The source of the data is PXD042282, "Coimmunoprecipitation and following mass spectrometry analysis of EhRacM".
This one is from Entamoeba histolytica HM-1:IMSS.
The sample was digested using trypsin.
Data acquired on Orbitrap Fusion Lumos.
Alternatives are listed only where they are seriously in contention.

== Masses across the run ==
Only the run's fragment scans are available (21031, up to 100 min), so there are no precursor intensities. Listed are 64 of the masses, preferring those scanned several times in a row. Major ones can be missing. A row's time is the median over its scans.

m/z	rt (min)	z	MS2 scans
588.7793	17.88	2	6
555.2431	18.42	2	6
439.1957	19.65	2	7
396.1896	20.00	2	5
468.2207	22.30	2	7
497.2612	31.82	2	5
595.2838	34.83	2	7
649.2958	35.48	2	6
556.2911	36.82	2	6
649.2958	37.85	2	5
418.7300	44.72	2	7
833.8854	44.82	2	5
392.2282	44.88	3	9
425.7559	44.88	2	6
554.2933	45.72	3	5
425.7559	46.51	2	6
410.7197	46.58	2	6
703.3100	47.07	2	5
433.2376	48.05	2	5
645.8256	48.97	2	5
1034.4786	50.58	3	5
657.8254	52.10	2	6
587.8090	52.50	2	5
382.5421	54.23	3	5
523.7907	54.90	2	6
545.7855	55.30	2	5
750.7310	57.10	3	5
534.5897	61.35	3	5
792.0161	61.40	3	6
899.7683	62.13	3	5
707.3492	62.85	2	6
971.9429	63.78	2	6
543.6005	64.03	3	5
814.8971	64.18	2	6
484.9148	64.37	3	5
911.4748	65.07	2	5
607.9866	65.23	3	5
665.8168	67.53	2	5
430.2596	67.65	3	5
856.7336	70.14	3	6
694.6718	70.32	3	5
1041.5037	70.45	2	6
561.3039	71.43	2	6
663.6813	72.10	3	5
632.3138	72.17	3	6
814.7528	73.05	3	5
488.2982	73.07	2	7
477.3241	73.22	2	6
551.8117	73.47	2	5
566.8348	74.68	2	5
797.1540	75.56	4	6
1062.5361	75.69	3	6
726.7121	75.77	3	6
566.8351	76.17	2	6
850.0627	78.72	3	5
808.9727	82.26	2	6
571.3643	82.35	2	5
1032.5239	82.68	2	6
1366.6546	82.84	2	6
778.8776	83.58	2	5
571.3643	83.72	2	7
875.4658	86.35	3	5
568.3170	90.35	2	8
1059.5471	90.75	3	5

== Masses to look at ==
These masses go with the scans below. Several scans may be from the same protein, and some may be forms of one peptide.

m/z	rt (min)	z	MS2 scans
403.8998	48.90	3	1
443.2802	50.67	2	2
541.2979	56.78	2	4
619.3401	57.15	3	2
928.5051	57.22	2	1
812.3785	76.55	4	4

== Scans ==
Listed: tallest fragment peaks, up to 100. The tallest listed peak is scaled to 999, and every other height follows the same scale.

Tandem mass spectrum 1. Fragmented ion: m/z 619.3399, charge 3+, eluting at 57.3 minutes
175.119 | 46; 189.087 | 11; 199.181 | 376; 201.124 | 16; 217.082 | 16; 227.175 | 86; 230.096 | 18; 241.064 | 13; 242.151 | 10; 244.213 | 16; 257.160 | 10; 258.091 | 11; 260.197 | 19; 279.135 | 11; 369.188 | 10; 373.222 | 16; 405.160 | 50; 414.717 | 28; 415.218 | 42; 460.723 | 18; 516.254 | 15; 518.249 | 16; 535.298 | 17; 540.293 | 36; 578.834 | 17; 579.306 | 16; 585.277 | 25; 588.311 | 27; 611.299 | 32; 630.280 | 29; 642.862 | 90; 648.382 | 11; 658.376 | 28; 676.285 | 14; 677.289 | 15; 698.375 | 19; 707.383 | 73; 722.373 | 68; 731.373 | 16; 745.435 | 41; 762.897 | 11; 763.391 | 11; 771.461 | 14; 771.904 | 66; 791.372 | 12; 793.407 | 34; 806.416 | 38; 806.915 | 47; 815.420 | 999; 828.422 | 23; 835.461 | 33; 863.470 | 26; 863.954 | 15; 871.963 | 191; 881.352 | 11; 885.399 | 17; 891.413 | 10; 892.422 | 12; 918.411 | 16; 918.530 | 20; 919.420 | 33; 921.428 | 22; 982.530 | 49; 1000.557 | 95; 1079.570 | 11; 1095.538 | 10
Putative peptide: IISEEQRPGTPLFNVR 0.99
Source protein: Elongation factor 2 (EHI_166810, B1N306)
Assigned peaks:
* 175.12 = y1
* 189.09 = int(SE-CO)
* 199.18 = a2
* 201.12 = int(IS)
* 217.08 = int(SE)
* 227.18 = b2
* 257.16 = y2-NH3
* 373.22 = y6^2+
* 535.30 = y4
* 578.83 = y10^2+
* 642.86 = y11^2+
* 648.38 = y5
* 698.38 = y12-H2O^2+
* 707.38 = y12^2+
* 745.44 = y6
* 762.90 = y13-H2O^2+
* 763.39 = y13-NH3^2+
* 771.90 = y13^2+
* 806.42 = y14-H2O^2+
* 806.92 = y14-H2O^2+ iso1
* 815.42 = y14^2+
* 871.96 = y15^2+
* 1000.56 = y9

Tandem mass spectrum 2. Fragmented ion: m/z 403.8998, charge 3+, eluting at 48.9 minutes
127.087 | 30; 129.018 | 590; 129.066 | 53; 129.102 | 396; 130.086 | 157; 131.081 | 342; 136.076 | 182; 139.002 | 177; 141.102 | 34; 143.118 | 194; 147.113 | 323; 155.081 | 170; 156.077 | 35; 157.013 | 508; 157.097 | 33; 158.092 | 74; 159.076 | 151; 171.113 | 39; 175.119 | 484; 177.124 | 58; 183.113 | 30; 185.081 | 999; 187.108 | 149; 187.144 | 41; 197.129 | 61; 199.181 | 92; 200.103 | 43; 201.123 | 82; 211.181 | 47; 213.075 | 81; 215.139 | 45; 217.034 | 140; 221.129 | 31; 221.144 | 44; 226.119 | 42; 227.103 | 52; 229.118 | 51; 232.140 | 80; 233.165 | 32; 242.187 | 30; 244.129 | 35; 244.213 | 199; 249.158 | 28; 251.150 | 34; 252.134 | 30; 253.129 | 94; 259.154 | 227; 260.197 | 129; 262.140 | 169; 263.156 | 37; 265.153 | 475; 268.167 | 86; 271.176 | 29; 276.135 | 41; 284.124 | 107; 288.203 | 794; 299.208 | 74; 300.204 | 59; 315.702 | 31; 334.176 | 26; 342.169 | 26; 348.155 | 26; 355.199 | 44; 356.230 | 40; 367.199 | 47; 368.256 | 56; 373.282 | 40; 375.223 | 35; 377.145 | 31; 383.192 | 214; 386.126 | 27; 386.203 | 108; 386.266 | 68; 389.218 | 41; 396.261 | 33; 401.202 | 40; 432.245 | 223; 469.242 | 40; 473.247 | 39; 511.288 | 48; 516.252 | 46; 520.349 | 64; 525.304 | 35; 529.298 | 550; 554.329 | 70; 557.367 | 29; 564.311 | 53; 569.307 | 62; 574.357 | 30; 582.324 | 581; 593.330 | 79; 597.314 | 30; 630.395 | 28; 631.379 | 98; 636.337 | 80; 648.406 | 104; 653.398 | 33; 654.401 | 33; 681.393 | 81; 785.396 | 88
Putative peptide: KGLPEGVPGLDK 0.99
Source protein: Elongation factor 2 (EHI_166810, B1N306)
Assigned peaks:
* 129.10 = y1-H2O
* 130.09 = y1-NH3
* 141.10 = b3-H2O^2+
* 147.11 = y1
* 244.13 = y2-H2O
* 262.14 = y2
* 263.16 = b5^2+
* 265.15 = y5^2+
* 268.17 = int(GLP)
* 284.12 = int(PEG)
* 299.21 = b3
* 375.22 = y3
* 383.19 = int(PEGV)
* 396.26 = b4
* 432.25 = y4
* 511.29 = y5-H2O
* 525.30 = b5
* 529.30 = y5
* 554.33 = a6
* 564.31 = b6-H2O
* 582.32 = b6
* 653.40 = a7
* 681.39 = b7

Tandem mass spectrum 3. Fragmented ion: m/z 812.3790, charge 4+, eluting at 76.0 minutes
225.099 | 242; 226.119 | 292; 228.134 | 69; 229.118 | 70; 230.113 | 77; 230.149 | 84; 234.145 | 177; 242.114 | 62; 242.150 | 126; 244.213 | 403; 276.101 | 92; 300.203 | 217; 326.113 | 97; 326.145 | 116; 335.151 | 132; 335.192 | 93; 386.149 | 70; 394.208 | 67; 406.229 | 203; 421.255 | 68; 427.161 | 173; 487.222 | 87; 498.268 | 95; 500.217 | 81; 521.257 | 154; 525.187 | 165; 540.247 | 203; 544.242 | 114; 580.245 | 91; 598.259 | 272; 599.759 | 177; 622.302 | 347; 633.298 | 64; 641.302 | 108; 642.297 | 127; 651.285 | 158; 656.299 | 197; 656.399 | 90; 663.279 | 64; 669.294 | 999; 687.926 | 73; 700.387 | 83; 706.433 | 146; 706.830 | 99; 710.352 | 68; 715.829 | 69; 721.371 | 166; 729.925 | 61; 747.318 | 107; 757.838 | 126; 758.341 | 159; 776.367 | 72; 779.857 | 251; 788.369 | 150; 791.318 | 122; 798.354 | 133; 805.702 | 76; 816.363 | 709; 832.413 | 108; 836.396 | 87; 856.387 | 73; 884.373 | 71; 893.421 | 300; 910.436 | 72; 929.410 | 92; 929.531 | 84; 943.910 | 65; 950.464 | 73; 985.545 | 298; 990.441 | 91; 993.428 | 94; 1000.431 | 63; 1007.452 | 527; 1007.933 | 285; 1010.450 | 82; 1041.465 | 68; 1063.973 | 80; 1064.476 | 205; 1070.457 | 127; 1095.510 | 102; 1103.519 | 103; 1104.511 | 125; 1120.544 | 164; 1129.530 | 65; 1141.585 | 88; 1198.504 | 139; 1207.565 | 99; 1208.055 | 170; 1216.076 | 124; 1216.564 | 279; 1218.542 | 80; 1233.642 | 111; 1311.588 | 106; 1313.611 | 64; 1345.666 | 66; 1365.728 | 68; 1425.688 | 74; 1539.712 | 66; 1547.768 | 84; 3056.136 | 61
Putative peptide: SHTSGQAFPQC[Carbamidomethyl]VFDHWQLLNGDVTDATSK 0.99
Source protein: Elongation factor 2 (EHI_166810, B1N306)
Assigned peaks:
* 225.10 = b2
* 226.12 = int(PQ)
* 228.13 = int(LN)
* 234.15 = y2
* 242.15 = int(QL)
* 326.15 = b3
* 335.15 = b7^2+
* 335.19 = y3
* 386.15 = int(PQC[Carbamidomethyl])
* 406.23 = y4
* 521.26 = y5
* 580.25 = b6-H2O
* 598.26 = b6
* 622.30 = y6
* 641.30 = a7
* 651.29 = b7-H2O
* 669.29 = b7
* 721.37 = y7
* 788.37 = a8
* 798.35 = b8-H2O
* 816.36 = b8
* 836.40 = y8
* 893.42 = y9
* 990.44 = y10-NH3
* 1007.45 = y10
* 1041.47 = b10
* 1063.97 = b18^2+
* 1103.52 = y19^2+
* 1120.54 = y11
* 1207.57 = y21-NH3^2+
* 1216.08 = y21^2+
* 1233.64 = y12
* 1547.77 = y14

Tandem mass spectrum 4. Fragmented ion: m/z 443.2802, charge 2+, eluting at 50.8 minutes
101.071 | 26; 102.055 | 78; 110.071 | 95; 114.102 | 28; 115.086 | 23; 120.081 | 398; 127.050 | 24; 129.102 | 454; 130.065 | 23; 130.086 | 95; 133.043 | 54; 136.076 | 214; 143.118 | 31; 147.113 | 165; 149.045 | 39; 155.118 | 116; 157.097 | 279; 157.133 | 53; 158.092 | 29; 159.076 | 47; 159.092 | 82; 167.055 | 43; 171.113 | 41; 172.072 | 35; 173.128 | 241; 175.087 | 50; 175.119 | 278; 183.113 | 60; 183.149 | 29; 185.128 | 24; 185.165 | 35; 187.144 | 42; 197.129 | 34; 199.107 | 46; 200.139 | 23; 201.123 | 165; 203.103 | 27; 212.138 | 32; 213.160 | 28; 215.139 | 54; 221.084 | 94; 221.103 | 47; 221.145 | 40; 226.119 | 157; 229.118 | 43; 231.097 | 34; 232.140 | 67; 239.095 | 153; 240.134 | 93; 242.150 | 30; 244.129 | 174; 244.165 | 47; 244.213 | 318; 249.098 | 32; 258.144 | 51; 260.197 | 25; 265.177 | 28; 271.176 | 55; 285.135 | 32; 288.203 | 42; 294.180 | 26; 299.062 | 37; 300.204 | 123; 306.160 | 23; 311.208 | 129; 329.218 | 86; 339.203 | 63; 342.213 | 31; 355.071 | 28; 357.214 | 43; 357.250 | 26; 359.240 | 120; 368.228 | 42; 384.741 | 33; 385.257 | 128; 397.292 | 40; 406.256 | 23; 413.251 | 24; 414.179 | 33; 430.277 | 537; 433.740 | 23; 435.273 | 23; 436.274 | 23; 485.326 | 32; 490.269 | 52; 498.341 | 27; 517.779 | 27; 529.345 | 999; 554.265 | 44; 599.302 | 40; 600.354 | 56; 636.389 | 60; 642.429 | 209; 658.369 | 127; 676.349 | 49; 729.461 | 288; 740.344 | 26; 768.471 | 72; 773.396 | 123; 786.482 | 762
Putative peptide: VGSIVAAIR 0.99
Source protein: Elongation factor 2 (EHI_166810, B1N306)
Assigned peaks:
* 129.10 = a2
* 143.12 = int(VA-CO)
* 157.10 = b2
* 157.13 = int(AI-CO)
* 158.09 = y1-NH3
* 171.11 = int(VA)
* 173.13 = int(SI-CO)
* 175.12 = y1
* 183.11 = int(SI-H2O)
* 185.13 = int(AI)
* 185.17 = int(IV-CO)
* 201.12 = int(SI)
* 213.16 = int(IV)
* 226.12 = b3-H2O
* 240.13 = int(GSI-H2O)
* 242.15 = int(VAA)
* 244.13 = b3
* 258.14 = int(GSI)
* 265.18 = y5^2+
* 271.18 = y2-NH3
* 288.20 = y2
* 329.22 = a4
* 339.20 = b4-H2O
* 342.21 = y3-NH3
* 357.21 = b4
* 359.24 = y3
* 384.74 = y8-H2O^2+
* 413.25 = y4-NH3
* 430.28 = y4
* 529.35 = y5
* 642.43 = y6
* 729.46 = y7
* 768.47 = y8-H2O
* 786.48 = y8

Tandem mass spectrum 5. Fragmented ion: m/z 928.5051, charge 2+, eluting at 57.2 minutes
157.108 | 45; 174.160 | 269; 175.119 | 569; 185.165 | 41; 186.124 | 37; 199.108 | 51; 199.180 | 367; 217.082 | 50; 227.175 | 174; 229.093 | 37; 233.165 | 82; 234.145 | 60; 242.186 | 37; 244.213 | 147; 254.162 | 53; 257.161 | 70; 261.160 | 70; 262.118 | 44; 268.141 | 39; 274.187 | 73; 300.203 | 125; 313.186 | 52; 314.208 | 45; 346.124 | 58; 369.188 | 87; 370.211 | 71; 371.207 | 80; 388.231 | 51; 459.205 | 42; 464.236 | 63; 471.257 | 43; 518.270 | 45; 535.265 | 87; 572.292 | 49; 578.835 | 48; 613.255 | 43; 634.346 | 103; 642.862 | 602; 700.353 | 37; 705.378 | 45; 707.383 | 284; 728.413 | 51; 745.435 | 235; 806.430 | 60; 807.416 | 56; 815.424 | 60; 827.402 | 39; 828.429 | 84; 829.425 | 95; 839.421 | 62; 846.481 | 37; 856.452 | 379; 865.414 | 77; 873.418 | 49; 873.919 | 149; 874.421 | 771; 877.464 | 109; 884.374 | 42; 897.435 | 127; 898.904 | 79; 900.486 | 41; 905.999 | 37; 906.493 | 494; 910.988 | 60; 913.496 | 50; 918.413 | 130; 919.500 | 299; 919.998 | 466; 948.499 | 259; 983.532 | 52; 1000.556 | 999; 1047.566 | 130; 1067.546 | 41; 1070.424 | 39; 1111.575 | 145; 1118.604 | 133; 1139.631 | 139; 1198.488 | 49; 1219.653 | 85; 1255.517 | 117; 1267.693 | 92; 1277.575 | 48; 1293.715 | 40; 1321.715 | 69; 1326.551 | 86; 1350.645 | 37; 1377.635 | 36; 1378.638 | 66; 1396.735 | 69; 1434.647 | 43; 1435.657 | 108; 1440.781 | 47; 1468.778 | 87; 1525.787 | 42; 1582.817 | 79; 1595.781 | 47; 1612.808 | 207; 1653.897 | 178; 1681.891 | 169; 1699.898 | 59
Same neutral mass as scan 1, at another charge and at about the same time. The peaks in common include scan 1's b2, y1, y6, y9, y10^2+, y11^2+, y12^2+ and y14^2+.
Putative peptide: IISEEQRPGTPLFNVR 0.99
Source protein: Elongation factor 2 (EHI_166810, B1N306)
Assigned peaks:
* 157.11 = y1-H2O
* 175.12 = y1
* 199.11 = int(TP)
* 199.18 = a2
* 217.08 = int(SE)
* 227.18 = b2
* 233.17 = int(LF-CO)
* 254.16 = int(RP)
* 257.16 = y2-NH3
* 261.16 = int(LF)
* 262.12 = int(FN)
* 274.19 = y2
* 314.21 = b3
* 346.12 = int(SEE)
* 371.21 = y3-NH3
* 388.23 = y3
* 459.21 = int(ISEE)
* 518.27 = y4-NH3
* 572.29 = b5
* 578.84 = y10^2+
* 634.35 = y11-NH3^2+
* 642.86 = y11^2+
* 700.35 = b6
* 707.38 = y12^2+
* 728.41 = y6-NH3
* 745.44 = y6
* 815.42 = y14^2+
* 839.42 = b7-NH3
* 846.48 = y7
* 856.45 = b7
* 919.50 = parent-H2O^2+
* 920.00 = parent-NH3^2+
* 983.53 = y9-NH3
* 1000.56 = y9
* 1111.58 = b10
* 1139.63 = y10-NH3
* 1267.69 = y11-NH3
* 1293.72 = a12
* 1321.72 = b12
* 1396.74 = y12-NH3
* 1440.78 = a13
* 1468.78 = b13
* 1525.79 = y13-NH3
* 1582.82 = b14
* 1612.81 = y14-NH3
* 1653.90 = a15
* 1681.89 = b15

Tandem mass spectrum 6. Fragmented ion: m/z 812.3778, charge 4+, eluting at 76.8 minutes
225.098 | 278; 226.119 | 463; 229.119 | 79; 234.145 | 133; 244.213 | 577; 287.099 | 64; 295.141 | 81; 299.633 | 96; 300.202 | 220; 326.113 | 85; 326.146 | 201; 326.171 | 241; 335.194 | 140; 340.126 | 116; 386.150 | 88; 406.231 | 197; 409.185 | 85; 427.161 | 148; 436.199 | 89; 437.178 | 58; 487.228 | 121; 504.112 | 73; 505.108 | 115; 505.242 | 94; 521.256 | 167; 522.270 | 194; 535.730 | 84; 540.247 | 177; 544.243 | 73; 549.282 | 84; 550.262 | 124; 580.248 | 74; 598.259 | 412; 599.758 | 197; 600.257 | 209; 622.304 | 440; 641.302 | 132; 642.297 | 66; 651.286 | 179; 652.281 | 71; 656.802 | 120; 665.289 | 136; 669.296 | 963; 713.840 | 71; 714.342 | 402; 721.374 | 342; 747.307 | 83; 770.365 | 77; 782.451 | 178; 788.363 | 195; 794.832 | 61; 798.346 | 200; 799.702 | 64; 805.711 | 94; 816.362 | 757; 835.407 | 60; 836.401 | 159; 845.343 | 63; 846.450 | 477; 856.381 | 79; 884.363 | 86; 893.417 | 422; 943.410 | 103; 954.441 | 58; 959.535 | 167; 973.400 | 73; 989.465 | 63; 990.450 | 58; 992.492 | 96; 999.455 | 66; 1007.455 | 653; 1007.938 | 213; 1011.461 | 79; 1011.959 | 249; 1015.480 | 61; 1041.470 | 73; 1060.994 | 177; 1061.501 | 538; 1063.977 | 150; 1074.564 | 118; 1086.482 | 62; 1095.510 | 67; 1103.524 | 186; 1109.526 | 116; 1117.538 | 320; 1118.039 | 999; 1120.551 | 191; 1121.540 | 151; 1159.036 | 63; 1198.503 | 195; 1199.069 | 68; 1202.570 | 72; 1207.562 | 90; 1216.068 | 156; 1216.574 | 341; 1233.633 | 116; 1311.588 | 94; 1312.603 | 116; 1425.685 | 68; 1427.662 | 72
Same precursor as scan 3. The peaks in common include that scan's y7, y8, y9, y10, y11, y12, y19^2+ and y21^2+.
Putative peptide: SHTSGQAFPQC[Carbamidomethyl]VFDHWQLLNGDVTDATSK 0.99
Source protein: Elongation factor 2 (EHI_166810, B1N306)
Assigned peaks:
* 225.10 = b2
* 234.15 = y2
* 287.10 = int(NGD)
* 299.63 = b6^2+
* 326.15 = b3
* 335.19 = y3
* 386.15 = int(PQC[Carbamidomethyl])
* 406.23 = y4
* 521.26 = y5
* 580.25 = b6-H2O
* 598.26 = b6
* 622.30 = y6
* 641.30 = a7
* 651.29 = b7-H2O
* 669.30 = b7
* 721.37 = y7
* 798.35 = b8-H2O
* 816.36 = b8
* 836.40 = y8
* 893.42 = y9
* 943.41 = b16^2+
* 989.47 = y10-H2O
* 990.45 = y10-NH3
* 1007.46 = y10
* 1041.47 = b10
* 1063.98 = b18^2+
* 1103.52 = y19^2+
* 1120.55 = y11
* 1159.04 = y20-NH3^2+
* 1207.56 = y21-NH3^2+
* 1216.07 = y21^2+
* 1216.57 = y21^2+ iso1
* 1233.63 = y12

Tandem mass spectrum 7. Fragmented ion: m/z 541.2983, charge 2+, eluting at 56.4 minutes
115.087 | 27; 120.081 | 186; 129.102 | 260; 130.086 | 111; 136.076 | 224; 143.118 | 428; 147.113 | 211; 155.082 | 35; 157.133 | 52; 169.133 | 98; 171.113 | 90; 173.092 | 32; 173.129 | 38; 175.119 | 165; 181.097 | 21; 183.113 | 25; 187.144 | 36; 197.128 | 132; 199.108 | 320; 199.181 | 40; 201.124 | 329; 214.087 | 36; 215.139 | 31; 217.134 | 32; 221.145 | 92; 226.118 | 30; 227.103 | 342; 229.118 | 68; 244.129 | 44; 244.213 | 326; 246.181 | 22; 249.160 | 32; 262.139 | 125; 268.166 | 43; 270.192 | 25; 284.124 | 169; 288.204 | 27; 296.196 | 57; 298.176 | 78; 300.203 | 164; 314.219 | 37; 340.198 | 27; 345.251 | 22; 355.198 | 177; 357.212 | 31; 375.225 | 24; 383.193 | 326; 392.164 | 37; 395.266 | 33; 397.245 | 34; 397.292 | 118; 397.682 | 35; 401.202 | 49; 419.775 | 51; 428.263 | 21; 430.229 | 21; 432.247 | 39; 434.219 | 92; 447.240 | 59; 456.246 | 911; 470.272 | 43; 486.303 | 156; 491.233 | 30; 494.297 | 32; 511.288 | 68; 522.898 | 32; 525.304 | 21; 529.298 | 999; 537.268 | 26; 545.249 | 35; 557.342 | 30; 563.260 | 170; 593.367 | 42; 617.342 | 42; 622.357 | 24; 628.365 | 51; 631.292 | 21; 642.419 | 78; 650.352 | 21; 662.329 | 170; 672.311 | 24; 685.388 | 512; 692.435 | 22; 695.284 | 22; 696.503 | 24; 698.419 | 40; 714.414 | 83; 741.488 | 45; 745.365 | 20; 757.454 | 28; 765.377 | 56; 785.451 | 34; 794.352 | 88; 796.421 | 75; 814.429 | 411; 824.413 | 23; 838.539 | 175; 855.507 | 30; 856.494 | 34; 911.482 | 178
Relative to scan 2, this peptide measures about 128.10 Da lighter. Shared peaks include scan 2's y1, y2, y3, y4 and y5. Moved by the same mass: scan 2's b3 to 171.11 (b2 here), b4 to 268.17 (b3 here).
Putative peptide: GLPEGVPGLDK 0.99
Source protein: Elongation factor 2 (EHI_166810, B1N306)
Assigned peaks:
* 129.10 = y1-H2O
* 130.09 = y1-NH3
* 143.12 = a2
* 147.11 = y1
* 155.08 = int(PG)
* 169.13 = int(VP-CO)
* 171.11 = b2
* 197.13 = int(VP)
* 199.11 = int(PE-CO)
* 201.12 = int(LD-CO)
* 227.10 = int(PE)
* 229.12 = int(LD)
* 244.13 = y2-H2O
* 262.14 = y2
* 268.17 = b3
* 284.12 = int(PEG)
* 357.21 = y3-H2O
* 375.23 = y3
* 383.19 = int(PEGV)
* 432.25 = y4
* 447.24 = y9-H2O^2+
* 456.25 = y9^2+
* 511.29 = y5-H2O
* 529.30 = y5
* 537.27 = int(PEGVPG)
* 622.36 = a7
* 628.37 = y6
* 650.35 = b7
* 685.39 = y7
* 796.42 = y8-H2O
* 814.43 = y8
* 911.48 = y9

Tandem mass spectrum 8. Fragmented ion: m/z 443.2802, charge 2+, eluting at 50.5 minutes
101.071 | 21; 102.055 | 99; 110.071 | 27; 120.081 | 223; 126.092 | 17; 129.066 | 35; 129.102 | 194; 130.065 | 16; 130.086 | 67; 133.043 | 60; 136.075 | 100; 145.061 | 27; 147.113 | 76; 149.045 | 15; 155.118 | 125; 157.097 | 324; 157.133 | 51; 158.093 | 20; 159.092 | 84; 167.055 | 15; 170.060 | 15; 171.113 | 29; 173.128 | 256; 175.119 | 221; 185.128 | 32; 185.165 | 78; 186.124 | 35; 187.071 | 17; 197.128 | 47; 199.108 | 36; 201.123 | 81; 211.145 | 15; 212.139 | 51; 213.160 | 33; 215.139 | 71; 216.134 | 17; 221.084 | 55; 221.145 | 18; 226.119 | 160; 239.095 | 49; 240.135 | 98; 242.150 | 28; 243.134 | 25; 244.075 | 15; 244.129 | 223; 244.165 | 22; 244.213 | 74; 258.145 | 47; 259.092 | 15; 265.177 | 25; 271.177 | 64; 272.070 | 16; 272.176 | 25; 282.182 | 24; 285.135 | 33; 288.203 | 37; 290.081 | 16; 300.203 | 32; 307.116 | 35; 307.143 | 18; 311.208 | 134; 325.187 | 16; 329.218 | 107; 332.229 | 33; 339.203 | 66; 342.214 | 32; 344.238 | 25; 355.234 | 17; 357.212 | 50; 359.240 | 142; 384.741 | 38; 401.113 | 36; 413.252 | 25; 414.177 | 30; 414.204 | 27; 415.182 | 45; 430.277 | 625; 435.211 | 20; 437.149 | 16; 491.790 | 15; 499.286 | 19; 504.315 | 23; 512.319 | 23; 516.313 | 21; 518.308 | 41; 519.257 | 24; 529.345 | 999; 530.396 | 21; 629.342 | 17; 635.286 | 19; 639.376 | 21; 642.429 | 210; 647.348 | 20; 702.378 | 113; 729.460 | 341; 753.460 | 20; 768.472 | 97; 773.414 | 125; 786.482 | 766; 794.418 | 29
The same precursor as scan 4 and at about the same time. The peaks in common include that scan's y2, y3, y4, y5, y5^2+, y6, y7 and y8.
Putative peptide: VGSIVAAIR 0.99
Source protein: Elongation factor 2 (EHI_166810, B1N306)
Assigned peaks:
* 129.10 = a2
* 145.06 = int(GS)
* 157.10 = b2
* 157.13 = int(AI-CO)
* 158.09 = y1-NH3
* 171.11 = int(VA)
* 173.13 = int(SI-CO)
* 175.12 = y1
* 185.13 = int(AI)
* 185.17 = int(IV-CO)
* 201.12 = int(SI)
* 213.16 = int(IV)
* 216.13 = a3
* 226.12 = b3-H2O
* 240.14 = int(GSI-H2O)
* 242.15 = int(VAA)
* 244.13 = b3
* 258.15 = int(GSI)
* 265.18 = y5^2+
* 271.18 = y2-NH3
* 288.20 = y2
* 329.22 = a4
* 339.20 = b4-H2O
* 342.21 = y3-NH3
* 355.23 = int(IVAA)
* 357.21 = b4
* 359.24 = y3
* 384.74 = y8-H2O^2+
* 413.25 = y4-NH3
* 430.28 = y4
* 512.32 = y5-NH3
* 529.35 = y5
* 642.43 = y6
* 729.46 = y7
* 768.47 = y8-H2O
* 786.48 = y8

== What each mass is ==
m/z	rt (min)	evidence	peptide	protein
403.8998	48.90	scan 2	KGLPEGVPGLDK	Elongation factor 2 (B1N306)
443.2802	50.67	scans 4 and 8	VGSIVAAIR	Elongation factor 2 (B1N306)
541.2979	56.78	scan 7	GLPEGVPGLDK	Elongation factor 2 (B1N306)
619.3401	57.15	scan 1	IISEEQRPGTPLFNVR	Elongation factor 2 (B1N306)
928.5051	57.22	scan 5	IISEEQRPGTPLFNVR	Elongation factor 2 (B1N306)
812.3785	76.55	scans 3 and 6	SHTSGQAFPQC[Carbamidomethyl]VFDHWQLLNGDVTDATSK	Elongation factor 2 (B1N306)

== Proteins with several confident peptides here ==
- Scans 1, 2, 3, 4, 5, 6, 7 and 8: 5 peptides of Elongation factor 2 (EHI_166810, B1N306). These scans cover residues 786-801, 818-855 and 858-869 of its 874 residues.